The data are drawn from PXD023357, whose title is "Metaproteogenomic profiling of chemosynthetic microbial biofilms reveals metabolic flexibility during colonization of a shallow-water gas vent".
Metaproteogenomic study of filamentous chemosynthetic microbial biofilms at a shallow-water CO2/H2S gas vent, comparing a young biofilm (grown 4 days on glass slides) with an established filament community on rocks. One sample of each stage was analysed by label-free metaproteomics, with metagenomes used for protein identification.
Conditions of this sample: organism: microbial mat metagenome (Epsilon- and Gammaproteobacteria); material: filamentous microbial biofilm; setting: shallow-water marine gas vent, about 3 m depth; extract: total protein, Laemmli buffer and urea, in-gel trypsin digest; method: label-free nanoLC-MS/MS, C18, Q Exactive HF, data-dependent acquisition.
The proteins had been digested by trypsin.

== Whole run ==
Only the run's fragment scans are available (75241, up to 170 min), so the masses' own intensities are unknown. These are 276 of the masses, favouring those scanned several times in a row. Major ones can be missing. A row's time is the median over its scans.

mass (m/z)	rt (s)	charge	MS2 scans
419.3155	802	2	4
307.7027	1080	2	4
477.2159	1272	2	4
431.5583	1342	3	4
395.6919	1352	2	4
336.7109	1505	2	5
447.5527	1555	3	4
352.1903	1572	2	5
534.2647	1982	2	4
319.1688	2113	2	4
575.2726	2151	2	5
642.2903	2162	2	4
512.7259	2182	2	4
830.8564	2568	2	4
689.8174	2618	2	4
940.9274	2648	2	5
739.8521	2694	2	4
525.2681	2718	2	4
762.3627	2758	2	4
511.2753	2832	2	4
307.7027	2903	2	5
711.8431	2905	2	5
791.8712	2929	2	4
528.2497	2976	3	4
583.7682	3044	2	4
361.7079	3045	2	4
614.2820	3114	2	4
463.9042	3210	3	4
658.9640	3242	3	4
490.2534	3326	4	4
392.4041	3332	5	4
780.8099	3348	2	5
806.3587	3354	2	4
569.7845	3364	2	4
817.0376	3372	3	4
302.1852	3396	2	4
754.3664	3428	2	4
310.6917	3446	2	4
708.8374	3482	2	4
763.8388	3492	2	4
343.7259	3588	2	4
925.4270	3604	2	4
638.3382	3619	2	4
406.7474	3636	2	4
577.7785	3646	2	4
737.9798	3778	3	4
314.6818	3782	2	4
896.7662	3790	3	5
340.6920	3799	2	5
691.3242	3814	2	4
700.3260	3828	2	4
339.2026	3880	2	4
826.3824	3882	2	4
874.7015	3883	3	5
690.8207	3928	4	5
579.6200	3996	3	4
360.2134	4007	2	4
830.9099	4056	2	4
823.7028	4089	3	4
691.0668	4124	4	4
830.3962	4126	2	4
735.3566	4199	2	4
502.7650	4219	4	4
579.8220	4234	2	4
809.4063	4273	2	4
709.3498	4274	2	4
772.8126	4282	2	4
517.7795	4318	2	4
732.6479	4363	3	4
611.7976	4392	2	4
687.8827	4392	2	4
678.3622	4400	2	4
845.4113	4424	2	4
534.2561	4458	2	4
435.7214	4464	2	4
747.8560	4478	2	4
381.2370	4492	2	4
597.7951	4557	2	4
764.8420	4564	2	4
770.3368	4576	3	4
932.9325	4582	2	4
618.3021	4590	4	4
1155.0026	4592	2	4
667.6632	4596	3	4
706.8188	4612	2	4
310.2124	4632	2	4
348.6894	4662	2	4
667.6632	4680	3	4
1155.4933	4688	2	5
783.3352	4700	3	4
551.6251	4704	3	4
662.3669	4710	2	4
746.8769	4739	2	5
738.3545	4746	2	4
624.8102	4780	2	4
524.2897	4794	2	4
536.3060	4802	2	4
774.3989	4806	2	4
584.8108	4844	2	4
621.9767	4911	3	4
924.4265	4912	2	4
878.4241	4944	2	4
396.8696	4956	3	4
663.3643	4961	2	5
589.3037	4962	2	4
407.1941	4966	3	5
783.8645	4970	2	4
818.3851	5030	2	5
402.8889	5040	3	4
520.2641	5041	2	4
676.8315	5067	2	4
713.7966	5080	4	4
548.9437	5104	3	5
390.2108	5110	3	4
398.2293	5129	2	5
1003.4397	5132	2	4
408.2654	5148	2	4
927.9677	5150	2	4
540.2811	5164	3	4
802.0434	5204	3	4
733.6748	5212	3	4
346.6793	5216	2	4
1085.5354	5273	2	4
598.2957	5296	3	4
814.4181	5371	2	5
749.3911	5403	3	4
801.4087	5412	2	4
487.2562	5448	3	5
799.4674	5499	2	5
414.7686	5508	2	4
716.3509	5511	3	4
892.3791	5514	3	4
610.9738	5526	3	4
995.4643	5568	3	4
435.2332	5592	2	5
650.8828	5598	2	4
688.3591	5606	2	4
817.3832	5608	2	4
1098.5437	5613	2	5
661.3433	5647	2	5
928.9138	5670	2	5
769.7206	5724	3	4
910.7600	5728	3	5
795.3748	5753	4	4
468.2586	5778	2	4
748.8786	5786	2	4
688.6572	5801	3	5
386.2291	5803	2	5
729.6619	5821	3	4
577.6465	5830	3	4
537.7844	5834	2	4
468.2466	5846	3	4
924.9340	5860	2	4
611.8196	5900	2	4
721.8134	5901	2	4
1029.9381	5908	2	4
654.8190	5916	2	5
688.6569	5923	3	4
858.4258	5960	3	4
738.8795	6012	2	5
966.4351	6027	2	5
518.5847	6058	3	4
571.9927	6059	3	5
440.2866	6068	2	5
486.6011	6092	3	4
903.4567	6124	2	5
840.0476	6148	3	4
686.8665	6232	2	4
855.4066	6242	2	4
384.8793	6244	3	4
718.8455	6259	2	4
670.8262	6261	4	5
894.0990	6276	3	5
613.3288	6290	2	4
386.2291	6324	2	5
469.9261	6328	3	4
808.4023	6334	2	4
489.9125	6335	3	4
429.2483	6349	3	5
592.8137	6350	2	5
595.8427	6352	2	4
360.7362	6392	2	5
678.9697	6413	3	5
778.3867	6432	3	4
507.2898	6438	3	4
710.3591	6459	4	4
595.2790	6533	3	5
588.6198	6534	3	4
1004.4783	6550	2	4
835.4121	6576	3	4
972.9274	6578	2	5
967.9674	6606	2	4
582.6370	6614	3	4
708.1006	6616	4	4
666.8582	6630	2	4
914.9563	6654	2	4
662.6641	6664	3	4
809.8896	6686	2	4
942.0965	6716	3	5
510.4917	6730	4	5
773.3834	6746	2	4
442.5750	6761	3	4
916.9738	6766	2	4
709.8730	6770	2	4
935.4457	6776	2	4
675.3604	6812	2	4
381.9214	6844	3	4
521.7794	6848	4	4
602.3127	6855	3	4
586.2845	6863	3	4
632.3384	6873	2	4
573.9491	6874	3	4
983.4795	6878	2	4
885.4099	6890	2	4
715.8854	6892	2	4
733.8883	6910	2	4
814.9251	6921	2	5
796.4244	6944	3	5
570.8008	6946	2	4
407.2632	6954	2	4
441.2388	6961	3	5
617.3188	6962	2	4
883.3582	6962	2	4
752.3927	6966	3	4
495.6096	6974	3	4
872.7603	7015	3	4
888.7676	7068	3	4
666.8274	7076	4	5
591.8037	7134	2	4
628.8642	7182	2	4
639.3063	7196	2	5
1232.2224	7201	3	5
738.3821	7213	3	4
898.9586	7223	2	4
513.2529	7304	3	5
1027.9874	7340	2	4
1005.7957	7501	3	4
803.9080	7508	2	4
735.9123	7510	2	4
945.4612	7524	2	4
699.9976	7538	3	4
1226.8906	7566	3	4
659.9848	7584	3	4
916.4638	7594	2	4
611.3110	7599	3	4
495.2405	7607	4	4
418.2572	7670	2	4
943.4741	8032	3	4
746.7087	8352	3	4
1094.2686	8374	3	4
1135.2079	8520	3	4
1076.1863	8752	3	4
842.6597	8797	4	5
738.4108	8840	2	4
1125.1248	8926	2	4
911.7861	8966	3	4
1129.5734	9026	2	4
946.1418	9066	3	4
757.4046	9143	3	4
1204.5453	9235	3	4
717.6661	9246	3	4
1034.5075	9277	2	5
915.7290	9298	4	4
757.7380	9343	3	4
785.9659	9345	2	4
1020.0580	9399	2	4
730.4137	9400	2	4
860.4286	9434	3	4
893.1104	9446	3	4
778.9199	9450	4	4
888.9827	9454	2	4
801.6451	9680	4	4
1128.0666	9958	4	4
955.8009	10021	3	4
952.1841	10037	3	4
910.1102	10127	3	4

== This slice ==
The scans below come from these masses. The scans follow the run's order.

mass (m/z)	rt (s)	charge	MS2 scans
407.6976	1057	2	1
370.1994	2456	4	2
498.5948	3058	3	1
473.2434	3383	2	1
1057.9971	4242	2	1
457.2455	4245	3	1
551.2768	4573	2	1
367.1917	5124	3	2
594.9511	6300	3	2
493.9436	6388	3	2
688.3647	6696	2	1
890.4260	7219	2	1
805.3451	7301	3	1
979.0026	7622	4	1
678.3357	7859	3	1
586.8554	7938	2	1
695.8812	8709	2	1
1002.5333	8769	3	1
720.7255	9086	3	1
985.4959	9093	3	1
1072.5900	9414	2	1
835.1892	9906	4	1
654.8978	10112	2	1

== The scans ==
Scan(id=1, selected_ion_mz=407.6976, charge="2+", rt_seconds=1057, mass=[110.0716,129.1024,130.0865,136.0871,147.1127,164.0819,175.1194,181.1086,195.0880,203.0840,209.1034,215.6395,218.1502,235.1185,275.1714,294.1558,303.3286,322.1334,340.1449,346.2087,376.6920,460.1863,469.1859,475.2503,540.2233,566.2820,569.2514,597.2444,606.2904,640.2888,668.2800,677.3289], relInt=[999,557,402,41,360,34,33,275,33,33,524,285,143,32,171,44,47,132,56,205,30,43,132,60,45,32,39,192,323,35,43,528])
Ion assignments: {"y1": 147.1127, "y2": 218.1502, "y3": 275.1714, "y4": 346.2087, "y5": 475.2503, "y6": 606.2904, "y7": 677.3289, "b2": 209.1034, "b3": 340.1449, "b4": 469.1859, "b5": 540.2233, "b6": 597.2444, "b7": 668.2800, "y1-H2O": 129.1024, "y1-NH3": 130.0865, "b3-H2O": 322.1334, "a2": 181.1086, "a6": 569.2514, "a7": 640.2888, "internal-AM": 203.0840, "immonium H": 110.0716}
Leading candidate: HAMEAGAK
ID confidence: 99%
Lower-ranked matches: nothing close

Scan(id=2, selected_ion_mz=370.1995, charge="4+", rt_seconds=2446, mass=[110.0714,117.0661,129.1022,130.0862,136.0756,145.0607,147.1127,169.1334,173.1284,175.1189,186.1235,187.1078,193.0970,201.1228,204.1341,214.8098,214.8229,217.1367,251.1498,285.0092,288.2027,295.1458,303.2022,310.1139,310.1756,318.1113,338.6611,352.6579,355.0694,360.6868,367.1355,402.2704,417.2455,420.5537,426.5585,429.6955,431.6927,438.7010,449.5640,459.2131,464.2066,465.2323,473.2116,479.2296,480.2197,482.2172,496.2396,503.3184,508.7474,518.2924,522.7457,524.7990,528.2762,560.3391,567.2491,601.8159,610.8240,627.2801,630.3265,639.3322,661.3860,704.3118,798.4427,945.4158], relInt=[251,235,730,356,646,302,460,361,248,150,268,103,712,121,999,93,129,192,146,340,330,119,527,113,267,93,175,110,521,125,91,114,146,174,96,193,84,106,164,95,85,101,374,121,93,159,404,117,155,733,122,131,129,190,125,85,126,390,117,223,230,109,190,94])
Ion assignments: {"y1": 147.1127, "y2": 204.1341, "y3": 303.2022, "y4": 402.2704, "y5": 503.3184, "y6": 560.3391, "y7": 661.3860, "y8": 798.4427, "y10++": 524.7990, "y12++": 610.8240, "y13++": 639.3322, "y13+++": 426.5585, "b2": 201.1228, "b6": 567.2491, "y1-H2O": 129.1022, "y1-NH3": 130.0862, "y2-H2O": 186.1235, "y2-NH3": 187.1078, "y12-H2O++": 601.8159, "y13-H2O++": 630.3265, "b10-H2O++": 479.2296, "a2": 173.1284, "internal-GDH": 310.1139, "internal-GGDH": 367.1355, "immonium H": 110.0714}
Leading candidate: LSGGDHLHTGTVVGK
ID confidence: 99%
Lower-ranked matches: nothing close

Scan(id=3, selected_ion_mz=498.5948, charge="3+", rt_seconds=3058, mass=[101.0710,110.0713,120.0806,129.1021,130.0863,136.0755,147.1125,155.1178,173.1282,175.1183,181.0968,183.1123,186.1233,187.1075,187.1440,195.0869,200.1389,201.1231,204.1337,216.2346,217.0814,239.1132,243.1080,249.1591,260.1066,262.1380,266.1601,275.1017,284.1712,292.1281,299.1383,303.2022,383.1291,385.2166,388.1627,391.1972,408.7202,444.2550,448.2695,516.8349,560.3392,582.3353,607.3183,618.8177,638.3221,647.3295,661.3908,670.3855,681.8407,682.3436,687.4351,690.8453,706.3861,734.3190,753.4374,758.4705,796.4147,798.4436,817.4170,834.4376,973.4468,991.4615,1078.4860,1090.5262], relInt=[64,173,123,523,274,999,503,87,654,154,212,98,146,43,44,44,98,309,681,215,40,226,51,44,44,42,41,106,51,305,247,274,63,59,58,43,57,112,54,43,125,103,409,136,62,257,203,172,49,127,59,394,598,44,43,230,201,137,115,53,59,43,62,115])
Against scan 2, the neutral mass is about 15.99 Da heavier. The peaks in common include scan 2's b2, y1, y2, y3, y6, y7 and y8. Moved by the same mass, divided by the ion's charge: that scan's y12++ to 618.8177, y13++ to 647.3295.
Ion assignments: {"y1": 147.1125, "y2": 204.1337, "y3": 303.2022, "y6": 560.3392, "y7": 661.3908, "y8": 798.4436, "y12++": 618.8177, "y13++": 647.3295, "y14++": 690.8453, "b2": 201.1231, "b6++": 292.1281, "b10": 991.4615, "y1-H2O": 129.1021, "y1-NH3": 130.0863, "y2-H2O": 186.1233, "y2-NH3": 187.1075, "y13-H2O++": 638.3221, "y14-H2O++": 681.8407, "b2-H2O": 183.1123, "b10-H2O": 973.4468, "a2": 173.1282, "internal-HT": 239.1132, "internal-GGDH[Oxidation]": 383.1291, "immonium H": 110.0713}
Leading candidate: LSGGDH[Oxidation]LHTGTVVGK
ID confidence: 70%
Lower-ranked matches: nothing close

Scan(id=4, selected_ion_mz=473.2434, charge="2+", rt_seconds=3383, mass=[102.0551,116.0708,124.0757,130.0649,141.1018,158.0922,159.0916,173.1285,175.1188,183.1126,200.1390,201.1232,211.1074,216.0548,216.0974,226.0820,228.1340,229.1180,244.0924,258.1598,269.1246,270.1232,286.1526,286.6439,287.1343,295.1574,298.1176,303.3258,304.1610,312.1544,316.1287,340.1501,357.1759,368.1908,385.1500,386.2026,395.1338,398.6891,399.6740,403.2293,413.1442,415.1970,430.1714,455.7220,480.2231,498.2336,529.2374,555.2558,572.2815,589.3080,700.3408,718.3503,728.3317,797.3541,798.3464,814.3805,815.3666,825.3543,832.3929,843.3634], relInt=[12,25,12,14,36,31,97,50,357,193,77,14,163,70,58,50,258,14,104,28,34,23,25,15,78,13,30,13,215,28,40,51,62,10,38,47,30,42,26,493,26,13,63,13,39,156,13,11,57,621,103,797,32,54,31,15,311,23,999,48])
Ion assignments: {"y1": 175.1188, "y2": 304.1610, "y3": 403.2293, "y4": 589.3080, "y4++": 295.1574, "y5": 718.3503, "y6": 832.3929, "b2": 228.1340, "b3": 357.1759, "y1-NH3": 158.0922, "y2-H2O": 286.1526, "y2-NH3": 287.1343, "y3-NH3": 386.2026, "y4-NH3": 572.2815, "y4-NH3++": 286.6439, "y5-H2O": 700.3408, "y6-H2O": 814.3805, "y6-NH3": 815.3666, "b2-NH3": 211.1074, "b3-NH3": 340.1501, "a2": 200.1390, "internal-VE-CO": 201.1232, "internal-NE-CO": 216.0974, "internal-NE-H2O": 226.0820, "internal-VE": 229.1180, "internal-NE": 244.0924, "internal-EW-H2O": 298.1176, "internal-EW": 316.1287, "internal-EWV": 415.1970, "internal-NEW": 430.1714, "internal-NEWV": 529.2374, "immonium E": 102.0551, "immonium W": 159.0916}
Leading candidate: INEWVER
ID confidence: 99%
Lower-ranked matches: nothing close

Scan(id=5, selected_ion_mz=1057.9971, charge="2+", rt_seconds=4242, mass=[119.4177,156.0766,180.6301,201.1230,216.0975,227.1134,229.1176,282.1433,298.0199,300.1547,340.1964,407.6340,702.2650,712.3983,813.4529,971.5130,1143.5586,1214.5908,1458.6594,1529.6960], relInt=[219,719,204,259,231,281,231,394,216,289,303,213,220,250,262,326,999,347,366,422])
Ion assignments: {"y1": 156.0766, "y2": 227.1134, "y3": 340.1964, "y7": 712.3983, "y8": 813.4529, "y10": 971.5130, "y12": 1143.5586, "y13": 1214.5908, "y15": 1458.6594, "y16": 1529.6960, "b2": 229.1176, "b3": 300.1547, "b3-H2O": 282.1433, "a2": 201.1230, "internal-NT": 216.0975}
Leading candidate: EVAANTADEAGDGTTTATVLAH
ID confidence: 99%
Lower-ranked matches: nothing close

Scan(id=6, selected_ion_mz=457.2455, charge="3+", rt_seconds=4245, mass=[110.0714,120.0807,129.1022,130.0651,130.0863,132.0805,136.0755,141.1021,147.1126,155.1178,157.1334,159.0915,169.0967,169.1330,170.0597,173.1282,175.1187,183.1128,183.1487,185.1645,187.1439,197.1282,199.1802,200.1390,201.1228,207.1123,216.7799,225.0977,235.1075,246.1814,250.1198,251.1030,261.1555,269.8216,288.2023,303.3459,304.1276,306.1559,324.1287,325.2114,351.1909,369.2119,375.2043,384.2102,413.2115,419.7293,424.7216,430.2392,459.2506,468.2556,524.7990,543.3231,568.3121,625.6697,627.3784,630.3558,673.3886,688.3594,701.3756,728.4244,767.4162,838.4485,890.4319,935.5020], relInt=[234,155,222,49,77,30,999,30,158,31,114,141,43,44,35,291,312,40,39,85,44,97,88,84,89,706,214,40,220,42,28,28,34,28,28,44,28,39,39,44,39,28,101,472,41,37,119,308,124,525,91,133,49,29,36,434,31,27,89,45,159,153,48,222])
Ion assignments: {"y1": 175.1187, "y4": 430.2392, "y5": 543.3231, "y6": 630.3558, "y7": 767.4162, "y7++": 384.2102, "y8": 838.4485, "y8++": 419.7293, "y9": 935.5020, "y9++": 468.2556, "y10++": 524.7990, "y11++": 568.3121, "b2": 235.1075, "y4-NH3": 413.2115, "y7-H2O++": 375.2043, "y9-H2O++": 459.2506, "b3-H2O": 304.1276, "a2": 207.1123, "internal-PA-CO": 141.1021, "internal-PA": 169.0967, "internal-SL-CO": 173.1282, "internal-SL-H2O": 183.1128, "internal-SL": 201.1228, "internal-HS": 225.0977, "internal-YS": 251.1030, "internal-PAH": 306.1559, "internal-SLPA": 369.2119, "immonium H": 110.0714, "immonium Y": 136.0755}
Leading candidate: AYSLPAHSLPSAR
ID confidence: 99%
Lower-ranked matches: nothing close

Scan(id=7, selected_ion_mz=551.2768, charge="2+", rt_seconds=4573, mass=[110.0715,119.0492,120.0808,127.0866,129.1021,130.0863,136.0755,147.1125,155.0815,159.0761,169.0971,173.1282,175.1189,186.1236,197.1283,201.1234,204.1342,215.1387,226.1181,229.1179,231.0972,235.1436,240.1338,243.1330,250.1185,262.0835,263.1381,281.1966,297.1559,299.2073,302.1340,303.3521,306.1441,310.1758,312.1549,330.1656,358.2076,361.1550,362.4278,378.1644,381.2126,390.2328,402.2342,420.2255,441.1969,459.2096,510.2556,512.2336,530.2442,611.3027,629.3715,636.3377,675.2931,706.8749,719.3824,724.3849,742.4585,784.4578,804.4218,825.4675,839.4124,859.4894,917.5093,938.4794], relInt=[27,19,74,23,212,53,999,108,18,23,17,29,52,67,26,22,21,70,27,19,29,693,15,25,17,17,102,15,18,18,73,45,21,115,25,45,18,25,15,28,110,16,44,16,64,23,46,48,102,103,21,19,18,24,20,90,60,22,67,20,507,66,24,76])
Ion assignments: {"y1": 147.1125, "y2": 310.1758, "y3": 381.2126, "y4": 510.2556, "y5": 611.3027, "y6": 724.3849, "y7": 839.4124, "y8": 938.4794, "b2": 263.1381, "b3": 378.1644, "y1-H2O": 129.1021, "y1-NH3": 130.0863, "a2": 235.1436, "internal-LT-H2O": 197.1283, "internal-DL-CO": 201.1234, "internal-LT": 215.1387, "internal-DL": 229.1179, "internal-TE": 231.0972, "internal-TEA": 302.1340, "internal-DLT-H2O": 312.1549, "internal-DLT": 330.1656, "internal-DLTE": 459.2096, "immonium Y": 136.0755}
Leading candidate: YVDLTEAYK
ID confidence: 99%
Lower-ranked matches: nothing close

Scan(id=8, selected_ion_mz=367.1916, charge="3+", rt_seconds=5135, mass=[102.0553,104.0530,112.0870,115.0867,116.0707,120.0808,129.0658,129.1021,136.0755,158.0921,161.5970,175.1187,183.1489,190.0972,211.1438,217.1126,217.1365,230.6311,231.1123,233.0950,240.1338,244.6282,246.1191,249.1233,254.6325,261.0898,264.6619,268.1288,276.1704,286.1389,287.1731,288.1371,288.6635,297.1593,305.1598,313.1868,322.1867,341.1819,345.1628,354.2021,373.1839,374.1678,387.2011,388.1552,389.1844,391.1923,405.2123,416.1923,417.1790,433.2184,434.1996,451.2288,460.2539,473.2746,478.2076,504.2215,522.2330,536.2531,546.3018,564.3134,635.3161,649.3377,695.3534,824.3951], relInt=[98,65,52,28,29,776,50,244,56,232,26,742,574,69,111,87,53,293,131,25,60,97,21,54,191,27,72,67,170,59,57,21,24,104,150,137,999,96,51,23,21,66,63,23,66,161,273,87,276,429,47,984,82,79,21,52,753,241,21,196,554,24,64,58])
Ion assignments: {"y1": 175.1187, "y2": 322.1867, "y2++": 161.5970, "y3": 451.2288, "y4": 564.3134, "y5": 695.3534, "y6": 824.3951, "b2": 276.1704, "b3": 405.2123, "b4": 536.2531, "b5": 649.3377, "y1-NH3": 158.0921, "y2-NH3": 305.1598, "y3-H2O": 433.2184, "y3-NH3": 434.1996, "y3-H2O++": 217.1126, "y4-H2O": 546.3018, "b3-H2O": 387.2011, "internal-EM-CO": 233.0950, "internal-EM": 261.0898, "internal-KEM": 389.1844, "immonium E": 102.0553, "immonium M": 104.0530, "immonium R-NH3": 112.0870, "immonium F": 120.0808}
Leading candidate: FKEMIEFR
ID confidence: 99%
Lower-ranked matches: nothing close

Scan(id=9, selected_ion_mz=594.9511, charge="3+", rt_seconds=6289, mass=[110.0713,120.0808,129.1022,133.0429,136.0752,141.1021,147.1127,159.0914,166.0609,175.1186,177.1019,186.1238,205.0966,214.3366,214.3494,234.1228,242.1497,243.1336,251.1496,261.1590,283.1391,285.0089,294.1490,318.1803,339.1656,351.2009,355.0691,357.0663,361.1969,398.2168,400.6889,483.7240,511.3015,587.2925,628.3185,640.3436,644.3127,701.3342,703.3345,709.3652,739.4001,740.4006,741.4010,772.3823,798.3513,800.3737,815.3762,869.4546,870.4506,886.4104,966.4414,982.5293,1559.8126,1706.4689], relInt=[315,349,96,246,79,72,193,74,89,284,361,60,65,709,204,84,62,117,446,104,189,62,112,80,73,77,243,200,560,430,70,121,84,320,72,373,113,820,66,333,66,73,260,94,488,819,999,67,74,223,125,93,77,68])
Ion assignments: {"y1": 175.1186, "y2": 361.1969, "y4": 587.2925, "y4++": 294.1490, "y5": 644.3127, "y6": 701.3342, "y7": 815.3762, "y8": 886.4104, "b2": 251.1496, "b3": 398.2168, "b4": 511.3015, "b5": 640.3436, "b6": 800.3737, "b6++": 400.6889, "y7-NH3": 798.3513, "y9-NH3": 966.4414, "y9-NH3++": 483.7240, "a6": 772.3823, "internal-LE": 243.1336, "internal-FL": 261.1590, "internal-PAN": 283.1391, "immonium H": 110.0713, "immonium F": 120.0808, "immonium C(cam)": 133.0429, "immonium W": 159.0914}
Leading candidate: IHFLEC[Carbamidomethyl]PANGGPEWR
ID confidence: 99%
Lower-ranked matches: nothing close

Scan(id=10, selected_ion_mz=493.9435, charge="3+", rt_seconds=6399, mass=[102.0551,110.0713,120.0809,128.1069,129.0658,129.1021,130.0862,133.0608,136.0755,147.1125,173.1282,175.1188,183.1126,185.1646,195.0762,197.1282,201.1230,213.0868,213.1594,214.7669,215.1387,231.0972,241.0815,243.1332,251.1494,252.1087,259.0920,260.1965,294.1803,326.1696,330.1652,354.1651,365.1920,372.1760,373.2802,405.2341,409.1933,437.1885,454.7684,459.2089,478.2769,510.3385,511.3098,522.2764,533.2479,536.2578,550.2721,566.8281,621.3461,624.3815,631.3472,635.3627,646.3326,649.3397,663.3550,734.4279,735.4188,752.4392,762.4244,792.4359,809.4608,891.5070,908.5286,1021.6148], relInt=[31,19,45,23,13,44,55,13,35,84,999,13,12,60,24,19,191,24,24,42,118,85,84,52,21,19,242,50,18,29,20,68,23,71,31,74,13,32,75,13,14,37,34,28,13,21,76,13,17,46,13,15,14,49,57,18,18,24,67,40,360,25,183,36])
Ion assignments: {"y1": 147.1125, "y2": 260.1965, "y3": 373.2802, "y4": 510.3385, "y5": 624.3815, "y6": 752.4392, "y7": 809.4608, "y7++": 405.2341, "y8": 908.5286, "y8++": 454.7684, "y9": 1021.6148, "y9++": 511.3098, "b2": 201.1230, "b3": 330.1652, "b4": 459.2089, "y1-H2O": 129.1021, "y1-NH3": 130.0862, "y6-NH3": 735.4188, "y7-NH3": 792.4359, "y8-NH3": 891.5070, "y10-H2O++": 566.8281, "y11-H2O++": 631.3472, "b2-H2O": 183.1126, "a2": 173.1282, "internal-IV-CO": 185.1646, "internal-IV": 213.1594, "internal-LE-CO": 215.1387, "internal-EE-CO": 231.0972, "internal-EE-H2O": 241.0815, "internal-LE": 243.1332, "internal-HL": 251.1494, "internal-NH": 252.1087, "internal-EE": 259.0920, "internal-LEE-H2O": 354.1651, "internal-NHL": 365.1920, "internal-LEE": 372.1760, "internal-GQNH": 437.1885, "internal-NHLL": 478.2769, "immonium E": 102.0551, "immonium H": 110.0713}
Leading candidate: SLEEIVGQNHLLK
ID confidence: 99%
Lower-ranked matches: nothing close

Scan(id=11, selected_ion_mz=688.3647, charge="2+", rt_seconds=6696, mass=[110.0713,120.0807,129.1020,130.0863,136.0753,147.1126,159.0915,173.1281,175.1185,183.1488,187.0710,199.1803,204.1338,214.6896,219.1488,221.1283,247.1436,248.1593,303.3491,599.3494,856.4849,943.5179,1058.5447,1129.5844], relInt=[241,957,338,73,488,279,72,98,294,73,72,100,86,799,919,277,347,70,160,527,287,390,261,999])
Ion assignments: {"y1": 175.1185, "y5": 599.3494, "y8": 856.4849, "y9": 943.5179, "y10": 1058.5447, "y11": 1129.5844, "b2": 247.1436, "a2": 219.1488, "internal-AD": 187.0710, "immonium F": 120.0807}
Leading candidate: FVADSGSLPVLDR
ID confidence: 98%
Lower-ranked matches: nothing close

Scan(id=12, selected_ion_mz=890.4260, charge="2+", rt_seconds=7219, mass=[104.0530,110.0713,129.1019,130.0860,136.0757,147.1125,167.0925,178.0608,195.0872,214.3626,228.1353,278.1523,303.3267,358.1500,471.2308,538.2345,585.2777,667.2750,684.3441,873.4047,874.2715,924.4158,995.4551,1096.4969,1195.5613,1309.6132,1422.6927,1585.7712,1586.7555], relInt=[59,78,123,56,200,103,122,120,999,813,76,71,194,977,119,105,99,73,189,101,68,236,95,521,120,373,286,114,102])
Ion assignments: {"y1": 147.1125, "y2": 278.1523, "y4": 538.2345, "y5": 667.2750, "y8": 924.4158, "y9": 995.4551, "y10": 1096.4969, "y11": 1195.5613, "y12": 1309.6132, "y13": 1422.6927, "y14": 1585.7712, "b2": 195.0872, "b3": 358.1500, "b4": 471.2308, "b5": 585.2777, "b6": 684.3441, "y1-H2O": 129.1019, "y1-NH3": 130.0860, "a2": 167.0925, "internal-LN": 228.1353, "immonium M": 104.0530, "immonium H": 110.0713, "immonium Y": 136.0757}
Leading candidate: GHYLNVTAGTVEEMMK
ID confidence: 99%
Lower-ranked matches: nothing close

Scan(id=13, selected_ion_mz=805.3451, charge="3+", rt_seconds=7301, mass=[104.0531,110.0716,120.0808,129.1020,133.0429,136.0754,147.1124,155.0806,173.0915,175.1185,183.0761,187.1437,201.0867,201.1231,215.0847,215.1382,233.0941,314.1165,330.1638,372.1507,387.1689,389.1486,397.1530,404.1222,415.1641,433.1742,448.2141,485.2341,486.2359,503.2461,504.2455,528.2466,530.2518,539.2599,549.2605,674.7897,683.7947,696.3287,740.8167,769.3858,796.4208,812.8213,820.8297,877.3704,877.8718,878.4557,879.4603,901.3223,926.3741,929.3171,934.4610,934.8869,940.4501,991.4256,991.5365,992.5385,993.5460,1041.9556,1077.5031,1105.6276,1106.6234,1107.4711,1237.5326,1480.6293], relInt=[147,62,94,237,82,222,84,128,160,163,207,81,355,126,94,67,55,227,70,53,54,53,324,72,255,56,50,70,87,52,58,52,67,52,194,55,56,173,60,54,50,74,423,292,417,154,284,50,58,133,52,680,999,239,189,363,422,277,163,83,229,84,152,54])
Ion assignments: {"y1": 175.1185, "y4": 448.2141, "y5": 549.2605, "y6": 696.3287, "y8": 940.4501, "y9": 1077.5031, "y9++": 539.2599, "y10": 1237.5326, "y11++": 683.7947, "y12": 1480.6293, "y12++": 740.8167, "y13++": 820.8297, "y14++": 877.3704, "y15++": 934.8869, "y16++": 991.4256, "y17++": 1041.9556, "y18++": 1107.4711, "b2": 201.0867, "b4": 433.1742, "y9-H2O++": 530.2518, "y11-H2O++": 674.7897, "y15-NH3++": 926.3741, "b2-H2O": 183.0761, "b3-H2O": 314.1165, "b4-H2O": 415.1641, "b5-H2O": 528.2466, "a2": 173.0915, "internal-TI-CO": 187.1437, "internal-MT-H2O": 215.0847, "internal-TI": 215.1382, "internal-MT": 233.0941, "internal-TID": 330.1638, "internal-DIC[Carbamidomethyl]": 389.1486, "internal-C[Carbamidomethyl]NE": 404.1222, "immonium M": 104.0531, "immonium H": 110.0716, "immonium F": 120.0808, "immonium C(cam)": 133.0429, "y14++ M+1": 877.8718}
Leading candidate: AEMTIDIC[Carbamidomethyl]NEC[Carbamidomethyl]HPFFTGSER
ID confidence: 98%
Lower-ranked matches: nothing close

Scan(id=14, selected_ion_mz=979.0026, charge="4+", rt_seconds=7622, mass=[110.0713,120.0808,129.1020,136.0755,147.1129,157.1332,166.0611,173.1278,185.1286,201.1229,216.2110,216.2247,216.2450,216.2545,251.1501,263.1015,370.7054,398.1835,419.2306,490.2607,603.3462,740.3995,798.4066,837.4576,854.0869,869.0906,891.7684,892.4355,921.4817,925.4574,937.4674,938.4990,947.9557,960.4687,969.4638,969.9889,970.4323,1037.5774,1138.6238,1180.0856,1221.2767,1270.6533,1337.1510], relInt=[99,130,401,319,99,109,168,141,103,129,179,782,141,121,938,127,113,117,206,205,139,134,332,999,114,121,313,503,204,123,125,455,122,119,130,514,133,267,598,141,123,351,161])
Ion assignments: {"y1": 147.1129, "y5": 490.2607, "y6": 603.3462, "y7": 740.3995, "y7++": 370.7054, "y8": 837.4576, "y8++": 419.2306, "y9": 938.4990, "y10": 1037.5774, "y11": 1138.6238, "b2": 251.1501, "b3": 398.1835, "b24++": 1337.1510, "b24+++": 891.7684, "y1-H2O": 129.1020, "y9-NH3": 921.4817, "internal-VT-CO": 173.1278, "internal-VT": 201.1229, "immonium H": 110.0713, "immonium F": 120.0808}
Leading candidate: IHM[Oxidation]AGIDVFNKEPATDHPLLDLDNVTVTPHLGANTK as its M+3 isotope
ID confidence: 85%
Lower-ranked matches: nothing close

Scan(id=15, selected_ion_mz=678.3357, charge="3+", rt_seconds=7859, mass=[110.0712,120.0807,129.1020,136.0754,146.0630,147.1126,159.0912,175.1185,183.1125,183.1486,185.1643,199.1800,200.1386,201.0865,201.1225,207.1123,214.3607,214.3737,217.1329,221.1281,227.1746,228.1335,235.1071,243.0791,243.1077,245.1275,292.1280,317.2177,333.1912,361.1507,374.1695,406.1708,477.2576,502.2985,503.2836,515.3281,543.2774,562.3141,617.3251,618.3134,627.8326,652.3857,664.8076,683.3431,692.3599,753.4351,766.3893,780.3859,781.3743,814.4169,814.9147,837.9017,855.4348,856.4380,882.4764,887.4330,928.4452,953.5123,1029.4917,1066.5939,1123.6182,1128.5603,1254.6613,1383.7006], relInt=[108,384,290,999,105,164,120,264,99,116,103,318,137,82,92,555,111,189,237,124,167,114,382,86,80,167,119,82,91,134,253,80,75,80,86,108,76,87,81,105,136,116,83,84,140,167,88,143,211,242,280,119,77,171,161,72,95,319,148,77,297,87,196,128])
Ion assignments: {"y1": 175.1185, "y4": 515.3281, "y7": 882.4764, "y8": 953.5123, "y8++": 477.2576, "y9": 1066.5939, "y10": 1123.6182, "y10++": 562.3141, "y11": 1254.6613, "y11++": 627.8326, "y12": 1383.7006, "y12++": 692.3599, "y14++": 814.4169, "b2": 235.1071, "b3": 292.1280, "b4": 406.1708, "y12-H2O++": 683.3431, "a2": 207.1123, "internal-QV-CO": 200.1386, "internal-PF-CO": 217.1329, "internal-QV": 228.1335, "internal-AGN": 243.1077, "internal-PF": 245.1275, "internal-PFE": 374.1695, "immonium H": 110.0712, "immonium F": 120.0807, "immonium Y": 136.0754, "y14++ M+1": 814.9147}
Leading candidate: YAGNPFEMGLAE[Methyl]AH[Oxidation]QVLR
ID confidence: 40%
Lower-ranked matches: nothing close

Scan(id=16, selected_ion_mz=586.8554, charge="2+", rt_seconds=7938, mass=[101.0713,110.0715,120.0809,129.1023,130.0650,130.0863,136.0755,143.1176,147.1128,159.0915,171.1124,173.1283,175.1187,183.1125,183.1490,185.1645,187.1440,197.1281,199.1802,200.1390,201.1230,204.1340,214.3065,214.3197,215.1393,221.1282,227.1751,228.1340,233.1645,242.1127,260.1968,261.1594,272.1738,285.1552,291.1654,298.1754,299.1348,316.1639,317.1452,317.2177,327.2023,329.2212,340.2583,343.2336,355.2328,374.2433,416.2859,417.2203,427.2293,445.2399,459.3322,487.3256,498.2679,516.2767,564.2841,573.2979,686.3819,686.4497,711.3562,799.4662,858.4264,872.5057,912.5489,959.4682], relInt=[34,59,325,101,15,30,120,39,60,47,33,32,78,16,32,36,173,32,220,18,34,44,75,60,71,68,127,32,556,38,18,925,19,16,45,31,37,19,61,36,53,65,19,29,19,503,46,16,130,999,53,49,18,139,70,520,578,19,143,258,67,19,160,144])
Ion assignments: {"y1": 147.1128, "y2": 204.1340, "y3": 291.1654, "y5": 445.2399, "y6": 516.2767, "y7": 573.2979, "y8": 686.3819, "y9": 799.4662, "y10": 912.5489, "b2": 261.1594, "b3": 374.2433, "b4": 487.3256, "y1-H2O": 129.1023, "y1-NH3": 130.0863, "y5-H2O": 427.2293, "y6-H2O": 498.2679, "a2": 233.1645, "a4": 459.3322, "internal-IG-CO": 143.1176, "internal-IG": 171.1124, "internal-LI-CO": 199.1802, "internal-LI": 227.1751, "internal-PGS": 242.1127, "internal-PGSG": 299.1348, "internal-LII": 340.2583, "internal-IIGA": 355.2328, "immonium F": 120.0809}
Leading candidate: LFLIIGAPGSGK
ID confidence: 98%
Lower-ranked matches: nothing close

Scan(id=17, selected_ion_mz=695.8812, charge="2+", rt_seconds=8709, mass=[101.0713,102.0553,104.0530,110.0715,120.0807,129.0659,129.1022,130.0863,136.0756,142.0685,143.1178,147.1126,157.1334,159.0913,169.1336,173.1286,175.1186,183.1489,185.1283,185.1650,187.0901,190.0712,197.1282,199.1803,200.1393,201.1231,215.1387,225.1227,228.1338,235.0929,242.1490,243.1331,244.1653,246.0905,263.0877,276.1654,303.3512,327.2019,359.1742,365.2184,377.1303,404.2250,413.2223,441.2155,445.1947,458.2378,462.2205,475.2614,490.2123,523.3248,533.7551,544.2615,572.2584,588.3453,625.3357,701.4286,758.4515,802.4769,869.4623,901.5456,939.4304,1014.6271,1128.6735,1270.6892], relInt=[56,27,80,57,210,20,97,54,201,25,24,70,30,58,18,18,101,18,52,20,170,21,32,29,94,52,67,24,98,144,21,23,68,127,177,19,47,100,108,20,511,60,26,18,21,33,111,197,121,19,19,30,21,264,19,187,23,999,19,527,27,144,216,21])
Ion assignments: {"y1": 175.1186, "y2": 276.1654, "y3": 404.2250, "y4": 475.2614, "y5": 588.3453, "y6": 701.4286, "y7": 802.4769, "y8": 901.5456, "y9": 1014.6271, "y10": 1128.6735, "b2": 263.0877, "b3": 377.1303, "b4": 490.2123, "y4-NH3": 458.2378, "b5-NH3": 572.2584, "a2": 235.0929, "a4": 462.2205, "internal-IA-CO": 157.1334, "internal-VT-CO": 173.1286, "internal-IA": 185.1283, "internal-TL-H2O": 197.1282, "internal-NL-CO": 200.1393, "internal-VT": 201.1231, "internal-TL": 215.1387, "internal-NL": 228.1338, "internal-MN": 246.0905, "internal-NLV": 327.2019, "internal-MNL": 359.1742, "immonium Q": 101.0713, "immonium M": 104.0530}
Leading candidate: MMNLVTLIAQTR
ID confidence: 99%
Lower-ranked matches: nothing close

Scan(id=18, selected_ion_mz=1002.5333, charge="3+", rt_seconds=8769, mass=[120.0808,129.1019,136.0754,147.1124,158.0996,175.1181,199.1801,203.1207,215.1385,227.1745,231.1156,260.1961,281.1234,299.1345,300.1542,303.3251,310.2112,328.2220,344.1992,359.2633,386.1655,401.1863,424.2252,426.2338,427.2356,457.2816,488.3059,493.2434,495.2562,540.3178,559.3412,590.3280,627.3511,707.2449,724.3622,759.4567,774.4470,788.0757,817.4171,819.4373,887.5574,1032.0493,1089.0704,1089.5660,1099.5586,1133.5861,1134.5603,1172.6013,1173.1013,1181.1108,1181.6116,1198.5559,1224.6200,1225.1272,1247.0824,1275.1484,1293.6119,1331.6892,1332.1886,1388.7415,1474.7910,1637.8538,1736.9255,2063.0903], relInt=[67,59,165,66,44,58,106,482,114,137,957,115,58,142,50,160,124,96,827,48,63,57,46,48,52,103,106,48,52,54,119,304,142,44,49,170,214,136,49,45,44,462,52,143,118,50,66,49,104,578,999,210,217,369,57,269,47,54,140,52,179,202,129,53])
Ion assignments: none
Leading candidate: unassigned

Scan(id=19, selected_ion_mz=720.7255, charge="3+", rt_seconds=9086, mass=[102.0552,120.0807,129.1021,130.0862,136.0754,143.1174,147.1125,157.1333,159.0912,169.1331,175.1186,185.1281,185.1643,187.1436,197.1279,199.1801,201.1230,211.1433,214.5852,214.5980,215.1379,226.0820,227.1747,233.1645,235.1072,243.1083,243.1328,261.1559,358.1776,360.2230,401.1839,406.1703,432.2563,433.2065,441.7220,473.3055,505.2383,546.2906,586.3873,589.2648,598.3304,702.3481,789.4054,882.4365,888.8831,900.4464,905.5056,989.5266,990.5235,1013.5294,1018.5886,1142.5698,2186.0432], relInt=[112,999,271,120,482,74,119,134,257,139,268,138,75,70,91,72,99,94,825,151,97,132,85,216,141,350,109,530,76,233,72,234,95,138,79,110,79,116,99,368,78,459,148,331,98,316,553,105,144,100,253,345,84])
Ion assignments: {"y1": 147.1125, "y2": 261.1559, "y3": 360.2230, "y4": 473.3055, "y5": 586.3873, "y8": 905.5056, "y9": 1018.5886, "b2": 211.1433, "b6": 589.2648, "b7": 702.3481, "b9": 900.4464, "b10": 1013.5294, "b11": 1142.5698, "y1-H2O": 129.1021, "y1-NH3": 130.0862, "b9-H2O": 882.4365, "internal-TL-CO": 187.1436, "internal-TL-H2O": 197.1279, "internal-IL-CO": 199.1801, "internal-TL": 215.1379, "internal-IL": 227.1747, "internal-LE": 243.1328, "internal-M[Oxidation]LP": 358.1776, "internal-IGDF": 433.2065, "immonium E": 102.0552, "immonium F": 120.0807}
Leading candidate: IPSGSM[Oxidation]LPTLEIGDFILVNK
ID confidence: 98%
Lower-ranked matches: nothing close

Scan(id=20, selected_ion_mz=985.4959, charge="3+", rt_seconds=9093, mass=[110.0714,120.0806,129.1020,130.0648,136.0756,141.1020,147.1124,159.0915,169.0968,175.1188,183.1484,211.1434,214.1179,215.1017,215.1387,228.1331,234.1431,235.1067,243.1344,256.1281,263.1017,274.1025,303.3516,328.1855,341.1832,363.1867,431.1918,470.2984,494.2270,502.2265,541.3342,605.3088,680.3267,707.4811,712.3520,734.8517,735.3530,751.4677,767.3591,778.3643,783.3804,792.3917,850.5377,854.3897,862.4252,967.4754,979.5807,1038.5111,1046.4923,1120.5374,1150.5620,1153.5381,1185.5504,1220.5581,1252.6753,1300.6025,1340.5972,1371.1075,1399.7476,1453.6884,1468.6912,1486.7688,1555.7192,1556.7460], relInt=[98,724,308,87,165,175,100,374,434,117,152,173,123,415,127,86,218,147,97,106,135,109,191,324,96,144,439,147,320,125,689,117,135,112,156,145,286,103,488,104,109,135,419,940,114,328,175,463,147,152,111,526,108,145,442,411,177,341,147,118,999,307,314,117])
Ion assignments: {"y1": 147.1124, "y2": 234.1431, "y3": 363.1867, "y4": 494.2270, "y6": 680.3267, "y7": 767.3591, "y8": 854.3897, "y9": 967.4754, "y10": 1038.5111, "y11": 1153.5381, "y12": 1300.6025, "y14": 1468.6912, "y14++": 734.8517, "y15": 1555.7192, "y15++": 778.3643, "b4": 470.2984, "b5": 541.3342, "b7": 751.4677, "b8": 850.5377, "b9": 979.5807, "b12": 1252.6753, "b13": 1399.7476, "b14": 1486.7688, "y1-H2O": 129.1020, "internal-AP-CO": 141.1020, "internal-AP": 169.0968, "internal-PL-CO": 183.1484, "internal-PL": 211.1434, "internal-FS": 235.1067, "internal-SPA": 256.1281, "internal-DF": 263.1017, "internal-SAD": 274.1025, "internal-PAFD": 431.1918, "internal-PAFDA": 502.2265, "immonium F": 120.0806}
Leading candidate: KIDLAPLVESADFSPAFDALSSSVMESK
ID confidence: 99%
Lower-ranked matches: nothing close

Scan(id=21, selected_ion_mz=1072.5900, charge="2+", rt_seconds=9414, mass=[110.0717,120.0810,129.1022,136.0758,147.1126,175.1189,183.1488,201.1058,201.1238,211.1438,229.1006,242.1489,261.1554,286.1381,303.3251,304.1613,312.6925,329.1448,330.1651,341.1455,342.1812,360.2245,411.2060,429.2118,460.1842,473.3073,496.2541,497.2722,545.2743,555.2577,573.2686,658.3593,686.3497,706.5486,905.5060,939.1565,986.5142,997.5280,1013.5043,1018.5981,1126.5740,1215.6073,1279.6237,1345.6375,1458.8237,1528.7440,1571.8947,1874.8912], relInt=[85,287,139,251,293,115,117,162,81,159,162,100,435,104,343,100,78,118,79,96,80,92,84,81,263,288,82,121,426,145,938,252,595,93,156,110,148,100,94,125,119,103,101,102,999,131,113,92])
Relative to scan 19, the neutral mass is about 15.99 Da lighter. The peaks in common include that scan's b2, y1, y2, y3, y4, y8 and y9. Shifted by that mass: scan 19's b6 to 573.2686, b7 to 686.3497, b10 to 997.5280, b11 to 1126.5740.
Ion assignments: {"y1": 147.1126, "y2": 261.1554, "y3": 360.2245, "y4": 473.3073, "y8": 905.5060, "y9": 1018.5981, "y13": 1458.8237, "y14": 1571.8947, "b2": 211.1438, "b6": 573.2686, "b7": 686.3497, "b10": 997.5280, "b11": 1126.5740, "y1-H2O": 129.1022, "b6-H2O": 555.2577, "a2": 183.1488, "a6": 545.2743, "a7": 658.3593, "internal-IGD": 286.1381, "internal-PSGS": 329.1448, "internal-MLP": 342.1812, "internal-PSGSM": 460.1842, "immonium F": 120.0810}
Leading candidate: IPSGSMLPTLEIGDFILVNK
ID confidence: 98%
Lower-ranked matches: nothing close

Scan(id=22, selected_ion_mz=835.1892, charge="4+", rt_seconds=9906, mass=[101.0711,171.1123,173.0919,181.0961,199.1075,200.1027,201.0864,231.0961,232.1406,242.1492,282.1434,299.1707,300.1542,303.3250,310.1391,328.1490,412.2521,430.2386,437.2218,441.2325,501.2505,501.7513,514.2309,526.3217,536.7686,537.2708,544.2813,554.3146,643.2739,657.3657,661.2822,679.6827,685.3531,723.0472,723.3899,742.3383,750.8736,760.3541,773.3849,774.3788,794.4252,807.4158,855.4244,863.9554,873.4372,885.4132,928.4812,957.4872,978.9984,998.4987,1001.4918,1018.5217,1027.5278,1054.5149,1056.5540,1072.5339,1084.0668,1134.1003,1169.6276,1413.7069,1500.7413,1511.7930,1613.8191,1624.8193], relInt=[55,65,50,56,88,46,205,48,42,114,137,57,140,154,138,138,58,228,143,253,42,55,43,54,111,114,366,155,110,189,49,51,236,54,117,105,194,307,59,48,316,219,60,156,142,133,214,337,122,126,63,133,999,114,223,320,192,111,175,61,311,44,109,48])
Ion assignments: {"y2": 232.1406, "y4": 430.2386, "y5": 544.2813, "y6": 657.3657, "y7": 794.4252, "y8": 957.4872, "y9": 1056.5540, "y10": 1169.6276, "y17++": 978.9984, "y18+++": 685.3531, "y19++": 1084.0668, "y19+++": 723.0472, "b2": 201.0864, "b3": 300.1542, "b6": 661.2822, "b7": 760.3541, "b8": 873.4372, "b19++": 1027.5278, "b3-H2O": 282.1434, "b5-H2O": 514.2309, "b6-H2O": 643.2739, "b7-H2O": 742.3383, "b8-H2O": 855.4244, "b19-H2O++": 1018.5217, "a2": 173.0919, "internal-AV": 171.1123, "internal-PT-H2O": 181.0961, "internal-PT": 199.1075, "internal-TE": 231.0961}
Leading candidate: EAVMTEVIKAVIPS[Formyl]ELLSDDIVYHINPTGR
ID confidence: 40%
Lower-ranked matches: EAVMTEVIKAVIPSELLS[Formyl]DDIVYHINPTGR [40%]
These differ only in where the modification sits.

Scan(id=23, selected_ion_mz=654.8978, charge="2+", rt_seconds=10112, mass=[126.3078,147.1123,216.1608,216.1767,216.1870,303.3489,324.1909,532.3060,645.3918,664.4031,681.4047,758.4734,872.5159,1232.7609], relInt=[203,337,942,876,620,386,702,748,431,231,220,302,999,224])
Ion assignments: {"y1": 147.1123, "y5": 532.3060, "y6": 645.3918, "y7": 758.4734, "y8": 872.5159, "b3": 324.1909, "b6": 664.4031}
Leading candidate: [Gln->pyro-Glu]-QVLINLLSNAIK
ID confidence: 35%
Lower-ranked matches: [Gln->pyro-Glu]-QVLLNLLSNAIK [30%]; [Gln->pyro-Glu]-QVILNILSNAIK [30%]
The I/L forms fit the peaks equally well.

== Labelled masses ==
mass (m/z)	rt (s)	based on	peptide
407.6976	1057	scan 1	HAMEAGAK
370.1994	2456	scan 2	LSGGDHLHTGTVVGK
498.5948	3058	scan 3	LSGGDH[Oxidation]LHTGTVVGK (uncertain)
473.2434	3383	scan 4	INEWVER
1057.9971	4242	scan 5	EVAANTADEAGDGTTTATVLAH
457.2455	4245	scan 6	AYSLPAHSLPSAR
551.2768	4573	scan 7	YVDLTEAYK
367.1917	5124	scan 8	FKEMIEFR
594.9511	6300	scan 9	IHFLEC[Carbamidomethyl]PANGGPEWR
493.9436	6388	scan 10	SLEEIVGQNHLLK
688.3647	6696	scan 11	FVADSGSLPVLDR
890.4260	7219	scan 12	GHYLNVTAGTVEEMMK
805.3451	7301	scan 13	AEMTIDIC[Carbamidomethyl]NEC[Carbamidomethyl]HPFFTGSER
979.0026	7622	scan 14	IHM[Oxidation]AGIDVFNKEPATDHPLLDLDNVTVTPHLGANTK as its M+3 isotope
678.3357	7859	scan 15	YAGNPFEMGLAE[Methyl]AH[Oxidation]QVLR (only a guess)
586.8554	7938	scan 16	LFLIIGAPGSGK
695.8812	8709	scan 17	MMNLVTLIAQTR
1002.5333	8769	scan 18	unknown
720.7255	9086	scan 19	IPSGSM[Oxidation]LPTLEIGDFILVNK
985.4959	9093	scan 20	KIDLAPLVESADFSPAFDALSSSVMESK
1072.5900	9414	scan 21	IPSGSMLPTLEIGDFILVNK
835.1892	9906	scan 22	EAVMTEVIKAVIPS[Formyl]ELLSDDIVYHINPTGR (site uncertain)
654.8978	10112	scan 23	[Gln->pyro-Glu]-QVLINLLSNAIK (I or L uncertain)